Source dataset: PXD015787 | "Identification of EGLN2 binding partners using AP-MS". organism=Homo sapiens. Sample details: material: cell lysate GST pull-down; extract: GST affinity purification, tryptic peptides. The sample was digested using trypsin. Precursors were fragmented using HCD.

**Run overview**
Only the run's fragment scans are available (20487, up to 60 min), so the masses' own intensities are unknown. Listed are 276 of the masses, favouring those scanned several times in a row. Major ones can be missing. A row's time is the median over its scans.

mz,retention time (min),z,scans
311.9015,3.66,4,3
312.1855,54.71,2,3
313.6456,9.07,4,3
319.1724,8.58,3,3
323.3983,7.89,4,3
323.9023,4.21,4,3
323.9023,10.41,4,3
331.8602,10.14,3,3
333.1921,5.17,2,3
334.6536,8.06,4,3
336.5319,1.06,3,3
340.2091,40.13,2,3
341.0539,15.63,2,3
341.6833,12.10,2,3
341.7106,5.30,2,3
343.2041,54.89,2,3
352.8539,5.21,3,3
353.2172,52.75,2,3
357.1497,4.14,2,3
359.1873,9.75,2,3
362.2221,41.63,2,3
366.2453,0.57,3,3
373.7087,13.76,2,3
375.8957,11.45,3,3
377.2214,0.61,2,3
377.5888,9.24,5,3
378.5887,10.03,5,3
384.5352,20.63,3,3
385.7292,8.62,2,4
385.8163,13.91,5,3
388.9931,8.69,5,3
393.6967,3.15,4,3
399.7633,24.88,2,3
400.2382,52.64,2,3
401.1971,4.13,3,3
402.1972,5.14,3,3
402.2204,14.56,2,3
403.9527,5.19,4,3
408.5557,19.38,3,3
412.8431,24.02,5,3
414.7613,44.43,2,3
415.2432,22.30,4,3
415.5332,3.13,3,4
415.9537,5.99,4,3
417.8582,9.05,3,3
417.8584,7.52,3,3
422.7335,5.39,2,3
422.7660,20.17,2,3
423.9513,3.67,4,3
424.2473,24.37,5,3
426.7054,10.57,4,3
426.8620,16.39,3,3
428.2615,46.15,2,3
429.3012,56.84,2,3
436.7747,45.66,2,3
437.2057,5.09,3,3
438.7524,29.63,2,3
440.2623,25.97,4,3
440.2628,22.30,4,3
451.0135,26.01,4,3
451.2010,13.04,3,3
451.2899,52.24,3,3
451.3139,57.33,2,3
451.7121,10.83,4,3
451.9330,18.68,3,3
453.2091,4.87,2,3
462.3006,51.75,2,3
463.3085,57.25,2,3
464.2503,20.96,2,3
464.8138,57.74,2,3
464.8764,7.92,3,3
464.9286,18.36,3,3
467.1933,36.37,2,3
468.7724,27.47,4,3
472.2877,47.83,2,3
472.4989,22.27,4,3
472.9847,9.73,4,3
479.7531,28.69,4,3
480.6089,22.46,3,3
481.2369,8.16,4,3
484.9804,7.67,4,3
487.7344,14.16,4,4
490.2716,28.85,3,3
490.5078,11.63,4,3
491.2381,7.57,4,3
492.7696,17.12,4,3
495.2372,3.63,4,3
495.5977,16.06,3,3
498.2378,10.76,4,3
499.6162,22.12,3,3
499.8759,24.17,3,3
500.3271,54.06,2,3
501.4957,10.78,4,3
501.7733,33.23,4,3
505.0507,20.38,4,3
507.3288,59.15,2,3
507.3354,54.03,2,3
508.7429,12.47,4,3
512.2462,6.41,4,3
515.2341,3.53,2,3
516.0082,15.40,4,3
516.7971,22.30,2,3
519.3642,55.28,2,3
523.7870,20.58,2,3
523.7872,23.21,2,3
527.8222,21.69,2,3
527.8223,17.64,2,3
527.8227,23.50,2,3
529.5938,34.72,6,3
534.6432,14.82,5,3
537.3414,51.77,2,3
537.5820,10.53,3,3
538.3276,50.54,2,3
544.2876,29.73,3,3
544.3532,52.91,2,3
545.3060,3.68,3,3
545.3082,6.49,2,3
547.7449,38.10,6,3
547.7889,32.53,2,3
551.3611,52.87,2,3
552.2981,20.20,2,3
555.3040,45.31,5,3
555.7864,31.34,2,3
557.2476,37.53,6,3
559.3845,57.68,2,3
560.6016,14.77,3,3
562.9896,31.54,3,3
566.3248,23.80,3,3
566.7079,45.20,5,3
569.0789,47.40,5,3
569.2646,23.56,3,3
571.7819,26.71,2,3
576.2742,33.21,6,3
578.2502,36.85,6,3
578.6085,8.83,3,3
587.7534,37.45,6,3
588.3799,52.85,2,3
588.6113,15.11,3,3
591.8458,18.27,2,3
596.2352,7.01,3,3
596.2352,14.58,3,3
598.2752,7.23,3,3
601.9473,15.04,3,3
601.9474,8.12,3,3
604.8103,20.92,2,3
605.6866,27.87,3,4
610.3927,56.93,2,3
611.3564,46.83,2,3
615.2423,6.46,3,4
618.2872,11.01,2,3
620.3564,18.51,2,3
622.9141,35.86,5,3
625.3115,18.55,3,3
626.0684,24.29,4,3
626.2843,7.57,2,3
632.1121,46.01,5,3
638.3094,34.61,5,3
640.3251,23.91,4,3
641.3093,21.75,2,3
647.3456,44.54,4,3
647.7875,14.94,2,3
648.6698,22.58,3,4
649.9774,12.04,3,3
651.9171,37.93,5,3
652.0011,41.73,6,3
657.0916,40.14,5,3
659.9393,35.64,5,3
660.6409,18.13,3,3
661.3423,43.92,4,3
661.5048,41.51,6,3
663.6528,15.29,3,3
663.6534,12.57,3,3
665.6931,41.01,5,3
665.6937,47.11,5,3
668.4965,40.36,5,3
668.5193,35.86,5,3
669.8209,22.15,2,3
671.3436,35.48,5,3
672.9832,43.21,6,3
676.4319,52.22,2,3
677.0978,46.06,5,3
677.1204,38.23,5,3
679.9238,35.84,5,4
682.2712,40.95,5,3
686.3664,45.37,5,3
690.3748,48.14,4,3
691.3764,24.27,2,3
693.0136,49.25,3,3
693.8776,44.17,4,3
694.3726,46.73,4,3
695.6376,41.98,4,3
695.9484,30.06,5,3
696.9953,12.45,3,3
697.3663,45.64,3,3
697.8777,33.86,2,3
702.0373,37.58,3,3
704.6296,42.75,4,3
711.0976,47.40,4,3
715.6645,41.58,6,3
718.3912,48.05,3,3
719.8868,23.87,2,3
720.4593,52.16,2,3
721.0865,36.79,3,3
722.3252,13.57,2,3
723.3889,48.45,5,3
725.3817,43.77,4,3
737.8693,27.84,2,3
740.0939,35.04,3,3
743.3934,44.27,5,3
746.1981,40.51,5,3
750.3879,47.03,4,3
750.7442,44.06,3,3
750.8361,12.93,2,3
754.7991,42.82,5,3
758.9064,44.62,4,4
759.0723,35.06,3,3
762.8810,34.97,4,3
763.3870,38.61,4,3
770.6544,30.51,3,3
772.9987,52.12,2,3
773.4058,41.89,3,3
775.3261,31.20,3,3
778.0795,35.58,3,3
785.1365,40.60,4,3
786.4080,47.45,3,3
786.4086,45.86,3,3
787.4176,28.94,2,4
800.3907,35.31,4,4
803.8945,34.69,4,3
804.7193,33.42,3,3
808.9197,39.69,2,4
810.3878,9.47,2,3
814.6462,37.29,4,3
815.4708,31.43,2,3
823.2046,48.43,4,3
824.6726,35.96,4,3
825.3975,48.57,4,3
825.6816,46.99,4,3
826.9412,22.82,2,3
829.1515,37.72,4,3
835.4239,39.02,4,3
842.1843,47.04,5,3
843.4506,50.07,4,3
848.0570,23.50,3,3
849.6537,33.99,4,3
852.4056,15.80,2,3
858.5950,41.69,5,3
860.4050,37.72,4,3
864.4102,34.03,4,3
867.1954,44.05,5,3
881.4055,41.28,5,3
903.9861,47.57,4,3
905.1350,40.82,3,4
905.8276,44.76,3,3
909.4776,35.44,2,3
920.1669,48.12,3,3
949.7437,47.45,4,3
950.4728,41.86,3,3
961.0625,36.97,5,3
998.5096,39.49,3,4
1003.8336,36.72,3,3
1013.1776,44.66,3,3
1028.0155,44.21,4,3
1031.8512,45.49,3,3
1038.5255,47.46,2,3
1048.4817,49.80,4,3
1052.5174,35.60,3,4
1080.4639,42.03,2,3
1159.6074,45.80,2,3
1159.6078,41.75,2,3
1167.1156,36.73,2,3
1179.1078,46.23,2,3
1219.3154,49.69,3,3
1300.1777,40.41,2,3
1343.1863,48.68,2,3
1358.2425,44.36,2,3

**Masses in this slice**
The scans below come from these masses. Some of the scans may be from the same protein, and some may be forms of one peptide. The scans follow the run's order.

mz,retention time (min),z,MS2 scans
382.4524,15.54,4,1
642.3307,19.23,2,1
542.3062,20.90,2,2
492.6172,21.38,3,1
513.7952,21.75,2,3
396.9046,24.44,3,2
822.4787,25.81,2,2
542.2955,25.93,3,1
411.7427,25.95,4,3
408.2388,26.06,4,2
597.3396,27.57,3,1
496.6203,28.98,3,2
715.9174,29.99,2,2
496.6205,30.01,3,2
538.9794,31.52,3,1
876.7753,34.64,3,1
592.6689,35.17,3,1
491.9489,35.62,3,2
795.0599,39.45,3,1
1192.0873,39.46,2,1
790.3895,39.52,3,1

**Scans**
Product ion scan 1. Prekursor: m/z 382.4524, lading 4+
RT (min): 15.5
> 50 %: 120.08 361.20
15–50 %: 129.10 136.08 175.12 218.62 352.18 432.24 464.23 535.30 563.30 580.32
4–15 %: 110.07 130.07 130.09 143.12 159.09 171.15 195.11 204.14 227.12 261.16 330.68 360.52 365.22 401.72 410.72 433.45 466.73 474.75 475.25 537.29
Annotation: 175.12 [y1 +R], 361.20 [y2 +W], 432.24 [y3 +A], 464.23 [b4], 563.30 [b5 +V], 410.72 [b7^2 +KE], 474.75 [b8^2 +Q], 227.12 [b2-NH3], 401.72 [b7-H2O^2], 535.30 [a5], 120.08 [Imm-F], 136.08 [Imm-Y], 159.09 [Imm-W], 475.25 [b8^2+i]
Best match: SRGYVKEQFAWR, 99%

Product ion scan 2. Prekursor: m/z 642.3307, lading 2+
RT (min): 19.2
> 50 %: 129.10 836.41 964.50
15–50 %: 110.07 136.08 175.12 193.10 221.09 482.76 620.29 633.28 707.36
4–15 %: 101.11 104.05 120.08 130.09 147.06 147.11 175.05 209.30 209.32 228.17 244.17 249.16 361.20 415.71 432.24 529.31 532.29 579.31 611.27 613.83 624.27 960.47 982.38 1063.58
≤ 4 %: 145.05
Against scan 1, the neutral mass is about 243.13 Da lighter. The peaks in common include that scan's y1, y2 and y3. Moved by the same mass: scan 1's b4 to 221.09 (b2 here).
Annotation: 175.12 [y1 +R], 361.20 [y2 +W], 432.24 [y3 +A], 579.31 [y4 +F], 707.36 [y5 +Q], 836.41 [y6 +E], 964.50 [y7 +K], 482.76 [y7^2], 1063.58 [y8 +V], 532.29 [y8^2], 613.83 [y9^2 +Y], 221.09 [b2 +GY], 193.10 [a2], 228.17 [VK internal], 101.11 [Imm-K], 120.08 [Imm-F], 136.08 [Imm-Y]
Best match: GYVKEQFAWR, 99%

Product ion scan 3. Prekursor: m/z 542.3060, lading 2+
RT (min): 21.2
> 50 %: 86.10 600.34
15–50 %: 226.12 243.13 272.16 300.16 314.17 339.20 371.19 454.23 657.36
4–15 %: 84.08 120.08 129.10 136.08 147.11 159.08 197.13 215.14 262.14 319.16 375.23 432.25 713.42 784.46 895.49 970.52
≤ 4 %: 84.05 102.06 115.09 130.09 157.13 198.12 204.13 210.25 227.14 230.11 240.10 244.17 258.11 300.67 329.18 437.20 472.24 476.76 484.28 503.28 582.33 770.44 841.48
Annotation: 147.11 [y1 +K], 262.14 [y2 +D], 375.23 [y3 +I], 503.28 [y4 +Q], 600.34 [y5 +P], 300.67 [y5^2], 713.42 [y6 +I], 784.46 [y7 +A], 300.16 [b2 +(cam)-IE], 371.19 [b3 +A], 484.28 [b4 +I], 129.10 [y1-H2O], 130.09 [y1-NH3], 582.33 [y5-H2O], 895.49 [y8-H2O], 272.16 [a2], 198.12 [PQ-CO internal], 226.12 [PQ internal], 314.17 [EAI internal], 339.20 [IPQ internal], 454.23 [PQID internal], 84.05 [Imm-E-H2O], 84.08 [Imm-K-NH3], 86.10 [Imm-L/I], 102.06 [Imm-E]
Best match: (cam)-IEAIPQIDK, 60% / IE(cam)AIPQIDK, 15% / something else, 25%

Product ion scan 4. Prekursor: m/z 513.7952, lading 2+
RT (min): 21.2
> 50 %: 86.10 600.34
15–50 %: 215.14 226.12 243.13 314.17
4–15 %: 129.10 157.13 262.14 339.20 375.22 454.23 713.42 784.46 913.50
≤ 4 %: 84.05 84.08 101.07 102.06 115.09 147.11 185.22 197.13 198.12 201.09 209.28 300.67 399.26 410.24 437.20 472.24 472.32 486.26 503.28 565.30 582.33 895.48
Annotation: 147.11 [y1 +K], 262.14 [y2 +D], 375.22 [y3 +I], 503.28 [y4 +Q], 600.34 [y5 +P], 300.67 [y5^2], 713.42 [y6 +I], 784.46 [y7 +A], 913.50 [y8 +E], 243.13 [b2 +IE], 314.17 [b3 +A], 129.10 [y1-H2O], 486.26 [y4-NH3], 582.33 [y5-H2O], 215.14 [a2], 198.12 [PQ-CO internal], 201.09 [EA internal], 226.12 [PQ internal], 339.20 [IPQ internal], 410.24 [AIPQ internal], 454.23 [PQID internal], 84.05 [Imm-E-H2O], 84.08 [Imm-K-NH3], 86.10 [Imm-L/I], 101.07 [Imm-Q], 102.06 [Imm-E]
Best match: IEAIPQIDK, 99%

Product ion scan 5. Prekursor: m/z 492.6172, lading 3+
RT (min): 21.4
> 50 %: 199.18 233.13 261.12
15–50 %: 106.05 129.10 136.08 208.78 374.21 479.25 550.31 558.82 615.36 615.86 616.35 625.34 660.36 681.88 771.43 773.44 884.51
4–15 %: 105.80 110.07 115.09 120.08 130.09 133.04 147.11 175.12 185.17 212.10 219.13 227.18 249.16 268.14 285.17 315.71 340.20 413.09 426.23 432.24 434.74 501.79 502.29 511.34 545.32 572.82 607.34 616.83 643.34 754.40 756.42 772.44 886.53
Annotation: 106.05 [y1 +S], 219.13 [y2 +L], 479.25 [y4 +PY], 607.34 [y5 +K], 625.34 [y10^2], 681.88 [y11^2 +L], 227.18 [b2 +LL], 511.34 [b4 +QR], 616.83 [y10-NH3^2], 199.18 [a2], 340.20 [PNK internal], 374.21 [PYL internal], 432.24 [QRF internal], 545.32 [LQRF internal], 120.08 [Imm-F], 136.08 [Imm-Y]
Best match: LLQRFPNKPYLS, 90%

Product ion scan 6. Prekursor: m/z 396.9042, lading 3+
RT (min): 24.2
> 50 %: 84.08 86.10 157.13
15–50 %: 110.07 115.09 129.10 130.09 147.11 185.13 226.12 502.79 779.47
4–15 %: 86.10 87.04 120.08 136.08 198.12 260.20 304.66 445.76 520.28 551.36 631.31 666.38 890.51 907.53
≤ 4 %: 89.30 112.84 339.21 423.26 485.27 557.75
Annotation: 147.11 [y1 +K], 260.20 [y2 +L], 423.26 [y3 +Y], 551.36 [y4 +K], 666.38 [y5 +D], 779.47 [y6 +I], 907.53 [y7 +Q], 502.79 [y8^2 +P], 185.13 [b2 +AI], 129.10 [y1-H2O], 130.09 [y1-NH3], 890.51 [y7-NH3], 445.76 [y7-NH3^2], 157.13 [a2], 198.12 [PQ-CO internal], 226.12 [PQ internal], 339.21 [IPQ internal], 485.27 [QIDK internal], 520.28 [IDKY internal], 84.08 [Imm-K-NH3], 86.10 [Imm-L/I], 136.08 [Imm-Y]
Best match: AIPQIDKYLK, 99%

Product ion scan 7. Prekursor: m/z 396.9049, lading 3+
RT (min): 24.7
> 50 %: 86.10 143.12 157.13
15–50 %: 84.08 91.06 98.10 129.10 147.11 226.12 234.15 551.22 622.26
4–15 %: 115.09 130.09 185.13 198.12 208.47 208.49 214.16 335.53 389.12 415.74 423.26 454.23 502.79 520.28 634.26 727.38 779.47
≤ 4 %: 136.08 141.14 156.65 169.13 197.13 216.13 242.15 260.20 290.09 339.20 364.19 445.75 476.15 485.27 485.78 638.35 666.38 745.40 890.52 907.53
The same precursor as scan 6. Recurring here: scan 6's b2, y1, y2, y3, y5, y6, y7 and y8^2.
Annotation: 147.11 [y1 +K], 260.20 [y2 +L], 423.26 [y3 +Y], 666.38 [y5 +DK], 779.47 [y6 +I], 907.53 [y7 +Q], 502.79 [y8^2 +P], 335.53 [y8^3], 185.13 [b2 +AI], 638.35 [b6], 129.10 [y1-H2O], 130.09 [y1-NH3], 890.52 [y7-NH3], 445.75 [y7-NH3^2], 157.13 [a2], 454.23 [PQID internal], 485.27 [QIDK internal], 520.28 [IDKY internal], 84.08 [Imm-K-NH3], 86.10 [Imm-L/I], 136.08 [Imm-Y]
Best match: AIPQIDKYLK, 99%

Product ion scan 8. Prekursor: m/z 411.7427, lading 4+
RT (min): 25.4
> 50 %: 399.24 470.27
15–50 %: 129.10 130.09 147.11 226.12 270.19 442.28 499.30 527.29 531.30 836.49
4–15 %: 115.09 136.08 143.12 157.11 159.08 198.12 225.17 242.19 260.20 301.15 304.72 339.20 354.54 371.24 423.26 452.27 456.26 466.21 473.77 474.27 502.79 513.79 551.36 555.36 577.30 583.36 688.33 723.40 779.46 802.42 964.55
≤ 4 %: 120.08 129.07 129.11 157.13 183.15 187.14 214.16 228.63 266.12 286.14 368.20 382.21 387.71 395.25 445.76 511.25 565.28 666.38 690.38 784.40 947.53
Compared with scan 7, the neutral mass is about 455.25 Da heavier. Shared peaks include that scan's y1, y2 and y3.
Annotation: 147.11 [y1 +K], 260.20 [y2 +L], 423.26 [y3 +Y], 551.36 [y4 +K], 723.40 [y5 +D(cam)], 836.49 [y6 +I], 964.55 [y7 +Q], 531.30 [y8^2 +P], 354.54 [y8^3], 270.19 [b2 +RI], 399.24 [b3 +E], 470.27 [b4 +A], 583.36 [b5 +I], 129.10 [y1-H2O], 130.09 [y1-NH3], 947.53 [y7-NH3], 473.77 [y7-H2O^2], 474.27 [y7-NH3^2], 382.21 [b3-NH3], 452.27 [b4-H2O], 129.11 [a1], 371.24 [a3], 442.28 [a4], 555.36 [a5], 198.12 [PQ-CO internal], 226.12 [PQ internal], 286.14 [ID(cam) internal], 301.15 [D(cam)K internal], 339.20 [IPQ internal], 577.30 [ID(cam)KY internal], 802.42 [PQID(cam)KY internal], 136.08 [Imm-Y]
Best match: RIEAIPQID(cam)KYLK, 70% / something else, 30%

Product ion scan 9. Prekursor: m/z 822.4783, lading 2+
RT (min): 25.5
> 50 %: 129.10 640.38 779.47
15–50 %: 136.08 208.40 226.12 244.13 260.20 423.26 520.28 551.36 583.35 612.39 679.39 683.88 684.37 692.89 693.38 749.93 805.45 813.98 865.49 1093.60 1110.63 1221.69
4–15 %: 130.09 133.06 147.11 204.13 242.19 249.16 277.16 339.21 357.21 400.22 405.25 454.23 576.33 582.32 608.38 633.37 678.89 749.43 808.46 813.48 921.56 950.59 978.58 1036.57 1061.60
Annotation: 147.11 [y1 +K], 260.20 [y2 +L], 423.26 [y3 +Y], 551.36 [y4 +K], 1061.60 [y8], 583.35 [b5], 808.46 [b7 +PQ], 921.56 [b8 +I], 1093.60 [b9 +D(cam)], 1221.69 [b10 +K], 692.89 [b11^2 +Y], 749.43 [b12^2 +L], 129.10 [y1-H2O], 130.09 [y1-NH3], 242.19 [y2-H2O], 405.25 [y3-H2O], 678.89 [y11-H2O^2], 683.88 [b11-H2O^2], 684.37 [b11-NH3^2], 813.48 [parent-H2O^2], 813.98 [parent-NH3^2], 339.21 [IPQ internal], 136.08 [Imm-Y]
Best match: RIEAIPQID(cam)KYLK, 30% / (cam)-RIEAIPQIDKYLK, 10% / RIE(cam)AIPQIDKYLK, 5% / something else, 55%

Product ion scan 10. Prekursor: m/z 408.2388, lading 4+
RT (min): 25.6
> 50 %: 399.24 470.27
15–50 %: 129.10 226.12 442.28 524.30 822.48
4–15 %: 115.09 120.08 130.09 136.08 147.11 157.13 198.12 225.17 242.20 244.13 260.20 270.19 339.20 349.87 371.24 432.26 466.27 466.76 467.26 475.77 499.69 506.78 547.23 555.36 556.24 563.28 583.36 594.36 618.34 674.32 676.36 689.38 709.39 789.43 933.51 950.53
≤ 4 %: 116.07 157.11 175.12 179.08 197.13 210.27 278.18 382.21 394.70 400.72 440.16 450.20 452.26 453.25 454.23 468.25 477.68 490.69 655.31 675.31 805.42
Annotation: no assignments
Best match: unidentified

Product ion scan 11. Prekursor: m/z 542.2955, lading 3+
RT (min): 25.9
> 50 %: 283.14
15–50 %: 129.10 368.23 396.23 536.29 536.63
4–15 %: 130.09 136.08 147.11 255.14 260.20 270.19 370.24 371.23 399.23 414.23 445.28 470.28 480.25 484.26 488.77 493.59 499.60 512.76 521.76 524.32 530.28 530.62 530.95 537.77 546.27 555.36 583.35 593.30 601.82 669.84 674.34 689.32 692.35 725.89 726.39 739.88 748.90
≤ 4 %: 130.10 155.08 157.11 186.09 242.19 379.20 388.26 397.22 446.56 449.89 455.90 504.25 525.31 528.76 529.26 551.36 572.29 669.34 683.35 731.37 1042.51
Against scan 6, the neutral mass is about 436.17 Da heavier. Recurring here: scan 6's y1, y2 and y4.
Annotation: 147.11 [y1 +K], 260.20 [y2 +L], 551.36 [y4 +KY], 1042.51 [y8], 521.76 [y8^2], 270.19 [b2 +RI], 399.23 [b3 +E], 470.28 [b4 +A], 583.35 [b5 +I], 537.77 [b9^2], 601.82 [b10^2 +K], 683.35 [b11^2 +Y], 739.88 [b12^2 +L], 129.10 [y1-H2O], 130.09 [y1-NH3], 242.19 [y2-H2O], 512.76 [y8-H2O^2], 669.34 [y11-H2O^2], 669.84 [y11-NH3^2], 725.89 [y12-H2O^2], 726.39 [y12-NH3^2], 396.23 [b7-NH3^2], 528.76 [b9-H2O^2], 529.26 [b9-NH3^2], 593.30 [b10-NH3^2], 674.34 [b11-H2O^2], 731.37 [b12-NH3^2], 555.36 [a5], 536.29 [parent-H2O^3], 536.63 [parent-NH3^3], 136.08 [Imm-Y]
Best match: RIEAIPQIDKYLK with a calcium ion in place of two protons (+37.947 Da) (unlocalised), 90%

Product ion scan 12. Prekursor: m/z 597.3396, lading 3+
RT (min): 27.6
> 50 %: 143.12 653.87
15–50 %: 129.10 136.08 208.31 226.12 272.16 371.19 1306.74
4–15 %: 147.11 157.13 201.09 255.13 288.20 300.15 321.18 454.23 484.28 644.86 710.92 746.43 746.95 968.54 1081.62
Annotation: 147.11 [y1 +K], 321.18 [y3 +SS], 968.54 [y8], 1081.62 [y9 +I], 1306.74 [y11 +PQ], 653.87 [y11^2], 300.15 [b2 +(cam)-IE], 371.19 [b3 +A], 484.28 [b4 +I], 129.10 [y1-H2O], 644.86 [y11-H2O^2], 143.12 [a1], 272.16 [a2], 201.09 [EA internal], 226.12 [PQ internal], 454.23 [PQID internal], 136.08 [Imm-Y]
Best match: (cam)-IEAIPQIDKYLKSSK, 60% / IE(cam)AIPQIDKYLKSSK, 15% / something else, 25%

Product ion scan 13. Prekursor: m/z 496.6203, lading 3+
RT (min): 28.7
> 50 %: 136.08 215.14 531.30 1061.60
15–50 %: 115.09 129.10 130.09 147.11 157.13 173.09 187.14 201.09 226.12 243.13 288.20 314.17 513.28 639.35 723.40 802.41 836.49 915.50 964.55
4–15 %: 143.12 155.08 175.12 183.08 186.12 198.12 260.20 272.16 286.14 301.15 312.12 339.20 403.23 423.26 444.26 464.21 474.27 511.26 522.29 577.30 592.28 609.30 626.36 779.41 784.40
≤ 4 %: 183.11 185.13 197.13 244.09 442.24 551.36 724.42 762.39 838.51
Against scan 7, this peptide measures about 299.15 Da heavier. The peaks in common include scan 7's y1, y2 and y3.
Annotation: 147.11 [y1 +K], 260.20 [y2 +L], 423.26 [y3 +Y], 551.36 [y4 +K], 723.40 [y5 +D(cam)], 836.49 [y6 +I], 964.55 [y7 +Q], 1061.60 [y8 +P], 531.30 [y8^2], 243.13 [b2 +IE], 314.17 [b3 +A], 129.10 [y1-H2O], 130.09 [y1-NH3], 474.27 [y7-NH3^2], 522.29 [y8-H2O^2], 215.14 [a2], 157.13 [AI-CO internal], 173.09 [EA-CO internal], 183.08 [EA-H2O internal], 185.13 [AI internal], 198.12 [PQ-CO internal], 201.09 [EA internal], 226.12 [PQ internal], 286.14 [ID(cam) internal], 301.15 [D(cam)K internal], 339.20 [IPQ internal], 464.21 [D(cam)KY internal], 511.26 [PQID(cam) internal], 577.30 [ID(cam)KY internal], 639.35 [PQID(cam)K internal], 802.41 [PQID(cam)KY internal], 136.08 [Imm-Y]
Best match: IEAIPQID(cam)KYLK, 60% / IEAIPQIDK(cam)YLK, 15% / something else, 25%

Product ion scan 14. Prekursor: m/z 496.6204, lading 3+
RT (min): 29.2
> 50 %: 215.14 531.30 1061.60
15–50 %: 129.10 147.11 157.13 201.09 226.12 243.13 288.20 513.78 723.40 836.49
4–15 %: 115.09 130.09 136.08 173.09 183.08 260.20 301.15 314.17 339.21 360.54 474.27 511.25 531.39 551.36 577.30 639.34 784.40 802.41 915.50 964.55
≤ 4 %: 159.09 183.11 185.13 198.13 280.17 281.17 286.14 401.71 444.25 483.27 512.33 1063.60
Compared with scan 6, this peptide measures about 299.15 Da heavier. Recurring here: that scan's y1, y2 and y4.
Annotation: 147.11 [y1 +K], 260.20 [y2 +L], 551.36 [y4 +KY], 723.40 [y5 +D(cam)], 836.49 [y6 +I], 964.55 [y7 +Q], 1061.60 [y8 +P], 531.30 [y8^2], 243.13 [b2 +IE], 314.17 [b3 +A], 129.10 [y1-H2O], 130.09 [y1-NH3], 474.27 [y7-NH3^2], 215.14 [a2], 157.13 [AI-CO internal], 173.09 [EA-CO internal], 183.08 [EA-H2O internal], 185.13 [AI internal], 198.13 [PQ-CO internal], 201.09 [EA internal], 226.12 [PQ internal], 286.14 [ID(cam) internal], 301.15 [D(cam)K internal], 339.21 [IPQ internal], 511.25 [PQID(cam) internal], 577.30 [ID(cam)KY internal], 639.34 [PQID(cam)K internal], 802.41 [PQID(cam)KY internal], 136.08 [Imm-Y]
Best match: IEAIPQID(cam)KYLK, 70% / IEAIPQIDK(cam)YLK, 5% / something else, 25%

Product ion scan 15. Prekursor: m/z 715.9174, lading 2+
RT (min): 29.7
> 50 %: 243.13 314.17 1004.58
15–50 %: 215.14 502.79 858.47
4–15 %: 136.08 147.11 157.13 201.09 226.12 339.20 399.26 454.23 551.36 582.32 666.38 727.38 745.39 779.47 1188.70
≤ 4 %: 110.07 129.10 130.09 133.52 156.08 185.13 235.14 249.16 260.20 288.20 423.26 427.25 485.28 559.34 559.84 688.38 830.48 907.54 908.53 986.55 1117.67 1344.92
Compared with scan 7, this peptide measures about 242.13 Da heavier. The peaks in common include that scan's y1, y2, y3, y5, y6 and y8^2. Moved by the same mass: scan 7's b2 to 427.25 (b4 here).
Annotation: 147.11 [y1 +K], 260.20 [y2 +L], 423.26 [y3 +Y], 551.36 [y4 +K], 666.38 [y5 +D], 779.47 [y6 +I], 1004.58 [y8 +PQ], 502.79 [y8^2], 1117.67 [y9 +I], 559.34 [y9^2], 1188.70 [y10 +A], 243.13 [b2 +IE], 314.17 [b3 +A], 427.25 [b4 +I], 129.10 [y1-H2O], 130.09 [y1-NH3], 215.14 [a2], 399.26 [a4], 157.13 [AI-CO internal], 185.13 [AI internal], 201.09 [EA internal], 226.12 [PQ internal], 339.20 [IPQ internal], 454.23 [PQID internal], 582.32 [PQIDK internal], 745.39 [PQIDKY internal], 136.08 [Imm-Y], 559.84 [y9^2+i]
Best match: IEAIPQIDKYLK, 99%

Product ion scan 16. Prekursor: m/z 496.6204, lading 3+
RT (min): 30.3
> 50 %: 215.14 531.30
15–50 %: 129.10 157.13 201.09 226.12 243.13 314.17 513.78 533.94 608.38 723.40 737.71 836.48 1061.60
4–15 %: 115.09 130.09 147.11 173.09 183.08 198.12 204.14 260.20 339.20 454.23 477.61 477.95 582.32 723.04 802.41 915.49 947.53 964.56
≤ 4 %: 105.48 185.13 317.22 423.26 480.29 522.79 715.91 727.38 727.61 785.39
Compared with scan 15, this peptide measures about 57.02 Da heavier. Shared peaks include scan 15's b2, b3, y1, y2 and y3. Moved by the same mass, divided by the ion's charge: that scan's y4 to 608.38, y5 to 723.40, y6 to 836.48, y8 to 1061.60, y8^2 to 531.30.
Annotation: 147.11 [y1 +K], 260.20 [y2 +L], 423.26 [y3 +Y], 608.38 [y4 +K(cam)], 723.40 [y5 +D], 836.48 [y6 +I], 964.56 [y7 +Q], 1061.60 [y8 +P], 531.30 [y8^2], 243.13 [b2 +IE], 314.17 [b3 +A], 129.10 [y1-H2O], 130.09 [y1-NH3], 947.53 [y7-NH3], 522.79 [y8-NH3^2], 215.14 [a2], 157.13 [AI-CO internal], 173.09 [EA-CO internal], 183.08 [EA-H2O internal], 185.13 [AI internal], 198.12 [PQ-CO internal], 201.09 [EA internal], 226.12 [PQ internal], 339.20 [IPQ internal], 454.23 [PQID internal], 802.41 [PQIDK(cam)Y internal]
Best match: IEAIPQIDK(cam)YLK, 70% / something else, 30%

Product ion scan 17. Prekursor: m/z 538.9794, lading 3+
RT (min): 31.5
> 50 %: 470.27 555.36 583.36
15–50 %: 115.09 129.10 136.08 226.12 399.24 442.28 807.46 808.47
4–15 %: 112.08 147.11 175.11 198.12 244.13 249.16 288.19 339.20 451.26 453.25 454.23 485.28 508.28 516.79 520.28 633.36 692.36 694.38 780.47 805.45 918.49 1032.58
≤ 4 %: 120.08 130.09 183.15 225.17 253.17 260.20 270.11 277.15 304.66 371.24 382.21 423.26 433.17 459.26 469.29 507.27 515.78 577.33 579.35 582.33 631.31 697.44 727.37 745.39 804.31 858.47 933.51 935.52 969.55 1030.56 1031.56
Against scan 11, this peptide measures about 9.95 Da lighter. Shared peaks include that scan's b3, b4, b5, y1 and y2. Shifted by that mass, divided by the ion's charge: scan 11's y8 to 1032.58, y8^2 to 516.79.
Annotation: 147.11 [y1 +K], 260.20 [y2 +L], 423.26 [y3 +Y], 579.35 [y4 +K(fo)], 694.38 [y5 +D], 807.46 [y6 +I], 935.52 [y7 +Q], 1032.58 [y8 +P], 516.79 [y8^2], 399.24 [b3 +RIE], 470.27 [b4 +A], 583.36 [b5 +I], 808.47 [b7 +PQ], 129.10 [y1-H2O], 130.09 [y1-NH3], 918.49 [y7-NH3], 459.26 [y7-H2O^2], 508.28 [y8-NH3^2], 253.17 [b2-NH3], 382.21 [b3-NH3], 453.25 [b4-NH3], 371.24 [a3], 442.28 [a4], 555.36 [a5], 780.47 [a7], 198.12 [PQ-CO internal], 226.12 [PQ internal], 249.16 [YL-CO internal], 277.15 [YL internal], 339.20 [IPQ internal], 454.23 [PQID internal], 136.08 [Imm-Y]
Best match: RIEAIPQIDK(fo)YLK, 80% / something else, 20%

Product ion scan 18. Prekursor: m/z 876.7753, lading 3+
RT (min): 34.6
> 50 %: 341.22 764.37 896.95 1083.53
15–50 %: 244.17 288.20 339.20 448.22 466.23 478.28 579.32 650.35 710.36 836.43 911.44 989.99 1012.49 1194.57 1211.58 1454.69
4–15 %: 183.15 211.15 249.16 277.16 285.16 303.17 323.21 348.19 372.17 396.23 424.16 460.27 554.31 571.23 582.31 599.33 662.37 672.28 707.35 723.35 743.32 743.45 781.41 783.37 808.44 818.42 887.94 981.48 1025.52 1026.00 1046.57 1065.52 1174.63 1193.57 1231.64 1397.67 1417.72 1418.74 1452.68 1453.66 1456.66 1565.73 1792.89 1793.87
Annotation: 244.17 [y2 +PK], 341.22 [y3 +P], 478.28 [y4 +H], 707.35 [y7 +GGD], 764.37 [y8 +G], 911.44 [y9 +F], 1012.49 [y10 +T], 1083.53 [y11 +A], 1211.58 [y12 +Q], 1397.67 [y13 +W], 1454.69 [y14 +G], 1792.89 [y17 +PLQ], 896.95 [y17^2], 303.17 [b3 +SSK], 466.23 [b4 +Y], 579.32 [b5 +I], 650.35 [b6 +A], 836.43 [b7 +W], 1046.57 [b9 +PL], 1174.63 [b10 +Q], 1231.64 [b11 +G], 1417.72 [b12 +W], 989.99 [b18^2], 323.21 [y3-H2O], 460.27 [y4-H2O], 1065.52 [y11-H2O], 1193.57 [y12-H2O], 1194.57 [y12-NH3], 1565.73 [y15-NH3], 887.94 [y17-H2O^2], 285.16 [b3-H2O], 448.22 [b4-H2O], 818.42 [b7-H2O], 981.48 [b18-NH3^2], 808.44 [a7], 183.15 [PL-CO internal], 211.15 [PL internal], 249.16 [YI-CO internal], 277.16 [YI internal], 339.20 [PLQ internal], 348.19 [YIA internal], 372.17 [QGW internal], 396.23 [PLQG internal], 582.31 [PLQGW internal], 710.36 [PLQGWQ internal]
Best match: SSKYIAWPLQGWQATFGGGDHPPK, 99%

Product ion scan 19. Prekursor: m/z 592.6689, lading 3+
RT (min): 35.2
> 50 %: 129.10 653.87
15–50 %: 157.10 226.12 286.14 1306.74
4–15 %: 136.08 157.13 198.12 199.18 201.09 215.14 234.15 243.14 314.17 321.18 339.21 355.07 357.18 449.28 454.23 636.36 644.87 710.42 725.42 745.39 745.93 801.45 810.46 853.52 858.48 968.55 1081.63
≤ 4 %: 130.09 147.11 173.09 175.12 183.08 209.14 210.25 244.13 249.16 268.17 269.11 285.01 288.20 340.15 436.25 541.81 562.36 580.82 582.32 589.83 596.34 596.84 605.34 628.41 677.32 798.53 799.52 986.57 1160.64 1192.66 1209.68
Annotation: 147.11 [y1 +K], 234.15 [y2 +S], 321.18 [y3 +S], 449.28 [y4 +K], 562.36 [y5 +L], 725.42 [y6 +Y], 853.52 [y7 +K], 968.55 [y8 +D], 1081.63 [y9 +I], 1209.68 [y10 +Q], 605.34 [y10^2], 1306.74 [y11 +P], 653.87 [y11^2], 710.42 [y12^2 +I], 745.93 [y13^2 +A], 810.46 [y14^2 +E], 157.10 [b1 +(carb)-I], 286.14 [b2 +E], 357.18 [b3 +A], 130.09 [y1-NH3], 1192.66 [y10-NH3], 596.34 [y10-H2O^2], 596.84 [y10-NH3^2], 644.87 [y11-H2O^2], 801.45 [y14-H2O^2], 129.10 [a1], 173.09 [EA-CO internal], 183.08 [EA-H2O internal], 198.12 [PQ-CO internal], 201.09 [EA internal], 226.12 [PQ internal], 244.13 [DK internal], 314.17 [EAI internal], 339.21 [IPQ internal], 454.23 [PQID internal], 582.32 [PQIDK internal], 745.39 [PQIDKY internal], 136.08 [Imm-Y]
Best match: (carb)-IEAIPQIDKYLKSSK, 85% / something else, 15%

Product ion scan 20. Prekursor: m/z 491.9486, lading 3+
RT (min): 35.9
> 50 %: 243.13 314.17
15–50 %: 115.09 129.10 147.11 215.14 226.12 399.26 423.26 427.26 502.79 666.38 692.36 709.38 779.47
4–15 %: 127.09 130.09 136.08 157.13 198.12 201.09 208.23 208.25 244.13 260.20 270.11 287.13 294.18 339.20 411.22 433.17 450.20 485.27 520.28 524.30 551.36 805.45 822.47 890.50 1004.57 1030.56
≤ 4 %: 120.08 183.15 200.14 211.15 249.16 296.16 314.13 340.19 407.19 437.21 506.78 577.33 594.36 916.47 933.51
Compared with scan 15, this peptide measures about 43.00 Da heavier. Shared peaks include scan 15's b2, b3, b4, y1, y2 and y3. Moved by the same mass: that scan's y4 to 594.36, y5 to 709.38, y6 to 822.47.
Annotation: 147.11 [y1 +K], 260.20 [y2 +L], 423.26 [y3 +Y], 594.36 [y4 +K(carb)], 709.38 [y5 +D], 822.47 [y6 +I], 243.13 [b2 +IE], 314.17 [b3 +A], 427.26 [b4 +I], 524.30 [b5 +P], 129.10 [y1-H2O], 130.09 [y1-NH3], 577.33 [y4-NH3], 692.36 [y5-NH3], 805.45 [y6-NH3], 933.51 [y7-NH3], 1030.56 [y8-NH3], 296.16 [b3-H2O], 215.14 [a2], 399.26 [a4], 183.15 [IP-CO internal], 198.12 [PQ-CO internal], 201.09 [EA internal], 211.15 [IP internal], 226.12 [PQ internal], 287.13 [DK(carb) internal], 339.20 [IPQ internal], 411.22 [EAIP internal], 450.20 [DK(carb)Y internal], 136.08 [Imm-Y]
Best match: IEAIPQIDK(carb)YLK, 90%

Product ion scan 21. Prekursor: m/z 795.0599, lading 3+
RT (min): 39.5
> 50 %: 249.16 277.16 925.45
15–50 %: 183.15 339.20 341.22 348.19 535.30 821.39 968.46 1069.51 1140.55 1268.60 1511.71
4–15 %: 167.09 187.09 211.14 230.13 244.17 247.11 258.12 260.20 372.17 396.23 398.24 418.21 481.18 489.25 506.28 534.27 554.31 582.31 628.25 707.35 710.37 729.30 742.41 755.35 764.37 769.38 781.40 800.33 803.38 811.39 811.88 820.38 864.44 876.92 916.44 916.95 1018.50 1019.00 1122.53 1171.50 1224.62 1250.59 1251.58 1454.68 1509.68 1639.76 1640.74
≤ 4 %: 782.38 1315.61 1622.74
Annotation: 244.17 [y2 +PK], 341.22 [y3 +P], 535.30 [y4 +H(cam)], 707.35 [y6 +GD], 764.37 [y7 +G], 821.39 [y8 +G], 968.46 [y9 +F], 1069.51 [y10 +T], 1140.55 [y11 +A], 1268.60 [y12 +Q], 1454.68 [y13 +W], 1511.71 [y14 +G], 1639.76 [y15 +Q], 820.38 [y15^2], 876.92 [y16^2 +L], 925.45 [y17^2 +P], 1018.50 [y18^2 +W], 277.16 [b2 +YI], 348.19 [b3 +A], 534.27 [b4 +W], 803.38 [y8-H2O], 1122.53 [y11-H2O], 1250.59 [y12-H2O], 1251.58 [y12-NH3], 1622.74 [y15-NH3], 811.39 [y15-H2O^2], 811.88 [y15-NH3^2], 916.44 [y17-H2O^2], 916.95 [y17-NH3^2], 249.16 [a2], 506.28 [a4], 183.15 [PL-CO internal], 211.14 [PL internal], 230.13 [AW-CO internal], 258.12 [AW internal], 339.20 [PLQ internal], 372.17 [QGW internal], 396.23 [PLQG internal], 582.31 [PLQGW internal], 710.37 [PLQGWQ internal], 1019.00 [y18^2+i]
Best match: YIAWPLQGWQATFGGGDH(cam)PPK, 75% / something else, 25%

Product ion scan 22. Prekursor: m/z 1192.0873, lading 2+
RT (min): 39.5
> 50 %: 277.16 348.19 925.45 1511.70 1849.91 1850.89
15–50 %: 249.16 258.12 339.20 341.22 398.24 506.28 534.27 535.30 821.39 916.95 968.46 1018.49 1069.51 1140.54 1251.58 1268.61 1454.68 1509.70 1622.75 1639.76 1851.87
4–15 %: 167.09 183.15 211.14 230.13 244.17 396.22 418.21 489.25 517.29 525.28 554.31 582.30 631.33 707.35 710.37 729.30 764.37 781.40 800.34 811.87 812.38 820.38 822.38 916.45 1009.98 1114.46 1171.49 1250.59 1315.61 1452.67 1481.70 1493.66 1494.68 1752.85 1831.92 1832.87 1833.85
Annotation: 244.17 [y2 +PK], 341.22 [y3 +P], 535.30 [y4 +H(cam)], 707.35 [y6 +GD], 764.37 [y7 +G], 821.39 [y8 +G], 968.46 [y9 +F], 1069.51 [y10 +T], 1140.54 [y11 +A], 1268.61 [y12 +Q], 1454.68 [y13 +W], 1511.70 [y14 +G], 1639.76 [y15 +Q], 820.38 [y15^2], 1752.85 [y16 +L], 1849.91 [y17 +P], 925.45 [y17^2], 1018.49 [y18^2 +W], 277.16 [b2 +YI], 348.19 [b3 +A], 534.27 [b4 +W], 631.33 [b5 +P], 517.29 [y4-H2O], 1250.59 [y12-H2O], 1251.58 [y12-NH3], 1494.68 [y14-NH3], 1622.75 [y15-NH3], 811.87 [y15-NH3^2], 1832.87 [y17-NH3], 916.45 [y17-H2O^2], 916.95 [y17-NH3^2], 1009.98 [y18-NH3^2], 249.16 [a2], 506.28 [a4], 183.15 [PL-CO internal], 211.14 [PL internal], 230.13 [AW-CO internal], 258.12 [AW internal], 339.20 [PLQ internal], 396.22 [PLQG internal], 525.28 [WPLQ internal], 582.30 [PLQGW internal], 710.37 [PLQGWQ internal], 812.38 [y15-NH3^2+i]
Best match: YIAWPLQGWQATFGGGDH(cam)PPK, 75% / something else, 25%

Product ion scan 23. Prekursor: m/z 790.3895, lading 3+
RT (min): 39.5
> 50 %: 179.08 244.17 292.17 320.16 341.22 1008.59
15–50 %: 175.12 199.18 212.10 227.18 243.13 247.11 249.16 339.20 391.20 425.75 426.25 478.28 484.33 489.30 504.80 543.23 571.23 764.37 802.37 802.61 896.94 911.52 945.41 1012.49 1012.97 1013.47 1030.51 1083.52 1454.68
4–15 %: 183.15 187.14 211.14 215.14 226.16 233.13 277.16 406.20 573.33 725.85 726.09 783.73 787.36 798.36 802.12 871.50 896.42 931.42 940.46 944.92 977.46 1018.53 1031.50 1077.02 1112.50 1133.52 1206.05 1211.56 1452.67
Against scan 18, this peptide measures about 259.16 Da lighter. Recurring here: scan 18's y2, y3, y4, y8, y10, y11, y14 and y17^2. Moved by the same mass: scan 18's b5 to 320.16 (b2 here), b6 to 391.20 (b3 here).
Annotation: 244.17 [y2 +PK], 341.22 [y3 +P], 478.28 [y4 +H], 764.37 [y8], 1012.49 [y10 +TF], 1083.52 [y11 +A], 1454.68 [y14 +GWQ], 896.94 [y17^2 +PLQ], 320.16 [b2 +(carb)-YI], 391.20 [b3 +A], 226.16 [y2-H2O], 179.08 [a1], 292.17 [a2], 339.20 [PLQ internal]
Best match: (carb)-YIAWPLQGWQATFGGGDHPPK, 85% / something else, 15%

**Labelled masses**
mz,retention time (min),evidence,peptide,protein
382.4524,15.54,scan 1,SRGYVKEQFAWR,RPS10
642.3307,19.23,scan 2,GYVKEQFAWR,RPS10
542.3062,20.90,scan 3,(cam)-IEAIPQIDK (uncertain),"Glutathione S-transferase class-mu 26 kDa isozyme (P08515), if the peptide is right"
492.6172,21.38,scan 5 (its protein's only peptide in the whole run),LLQRFPNKPYLS,CHCHD1 (rests on one peptide)
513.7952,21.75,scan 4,IEAIPQIDK,Glutathione S-transferase class-mu 26 kDa isozyme (P08515)
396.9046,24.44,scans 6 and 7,AIPQIDKYLK,Glutathione S-transferase class-mu 26 kDa isozyme (P08515)
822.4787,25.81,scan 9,RIEAIPQID(cam)KYLK (only a guess),"Glutathione S-transferase class-mu 26 kDa isozyme (P08515), if the peptide is right"
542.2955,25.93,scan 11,RIEAIPQIDKYLK with a calcium ion in place of two protons (+37.947 Da); the site is not settled,Glutathione S-transferase class-mu 26 kDa isozyme (P08515)
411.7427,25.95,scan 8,RIEAIPQID(cam)KYLK (uncertain),"Glutathione S-transferase class-mu 26 kDa isozyme (P08515), if the peptide is right"
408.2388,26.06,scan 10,unknown,-
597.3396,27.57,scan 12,(cam)-IEAIPQIDKYLKSSK (uncertain),"Glutathione S-transferase class-mu 26 kDa isozyme (P08515), if the peptide is right"
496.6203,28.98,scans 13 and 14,IEAIPQID(cam)KYLK (uncertain),"Glutathione S-transferase class-mu 26 kDa isozyme (P08515), if the peptide is right"
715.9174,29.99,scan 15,IEAIPQIDKYLK,Glutathione S-transferase class-mu 26 kDa isozyme (P08515)
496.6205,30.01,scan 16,IEAIPQIDK(cam)YLK (uncertain),"Glutathione S-transferase class-mu 26 kDa isozyme (P08515), if the peptide is right"
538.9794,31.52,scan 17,RIEAIPQIDK(fo)YLK (uncertain),"Glutathione S-transferase class-mu 26 kDa isozyme (P08515), if the peptide is right"
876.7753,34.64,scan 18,SSKYIAWPLQGWQATFGGGDHPPK,Glutathione S-transferase class-mu 26 kDa isozyme (P08515)
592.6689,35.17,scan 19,(carb)-IEAIPQIDKYLKSSK,Glutathione S-transferase class-mu 26 kDa isozyme (P08515)
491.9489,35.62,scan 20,IEAIPQIDK(carb)YLK,Glutathione S-transferase class-mu 26 kDa isozyme (P08515)
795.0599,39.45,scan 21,YIAWPLQGWQATFGGGDH(cam)PPK (uncertain),"Glutathione S-transferase class-mu 26 kDa isozyme (P08515), if the peptide is right"
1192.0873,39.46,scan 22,YIAWPLQGWQATFGGGDH(cam)PPK (uncertain),"Glutathione S-transferase class-mu 26 kDa isozyme (P08515), if the peptide is right"
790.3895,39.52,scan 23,(carb)-YIAWPLQGWQATFGGGDHPPK,Glutathione S-transferase class-mu 26 kDa isozyme (P08515)

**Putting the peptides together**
- Scans 1 and 2: 2 peptides of Small ribosomal subunit protein eS10 (RPS10, P46783). These scans cover residues 54-65 of its 165 residues.
- Scans 4, 6, 7, 11, 15, 18, 19, 20 and 23: 7 peptides of Glutathione S-transferase class-mu 26 kDa isozyme (P08515, Schistosoma japonicum). These scans cover residues 182-218 of its 218 residues. Scans 3, 8, 9, 12, 13, 14, 16, 17, 21 and 22 may belong here too.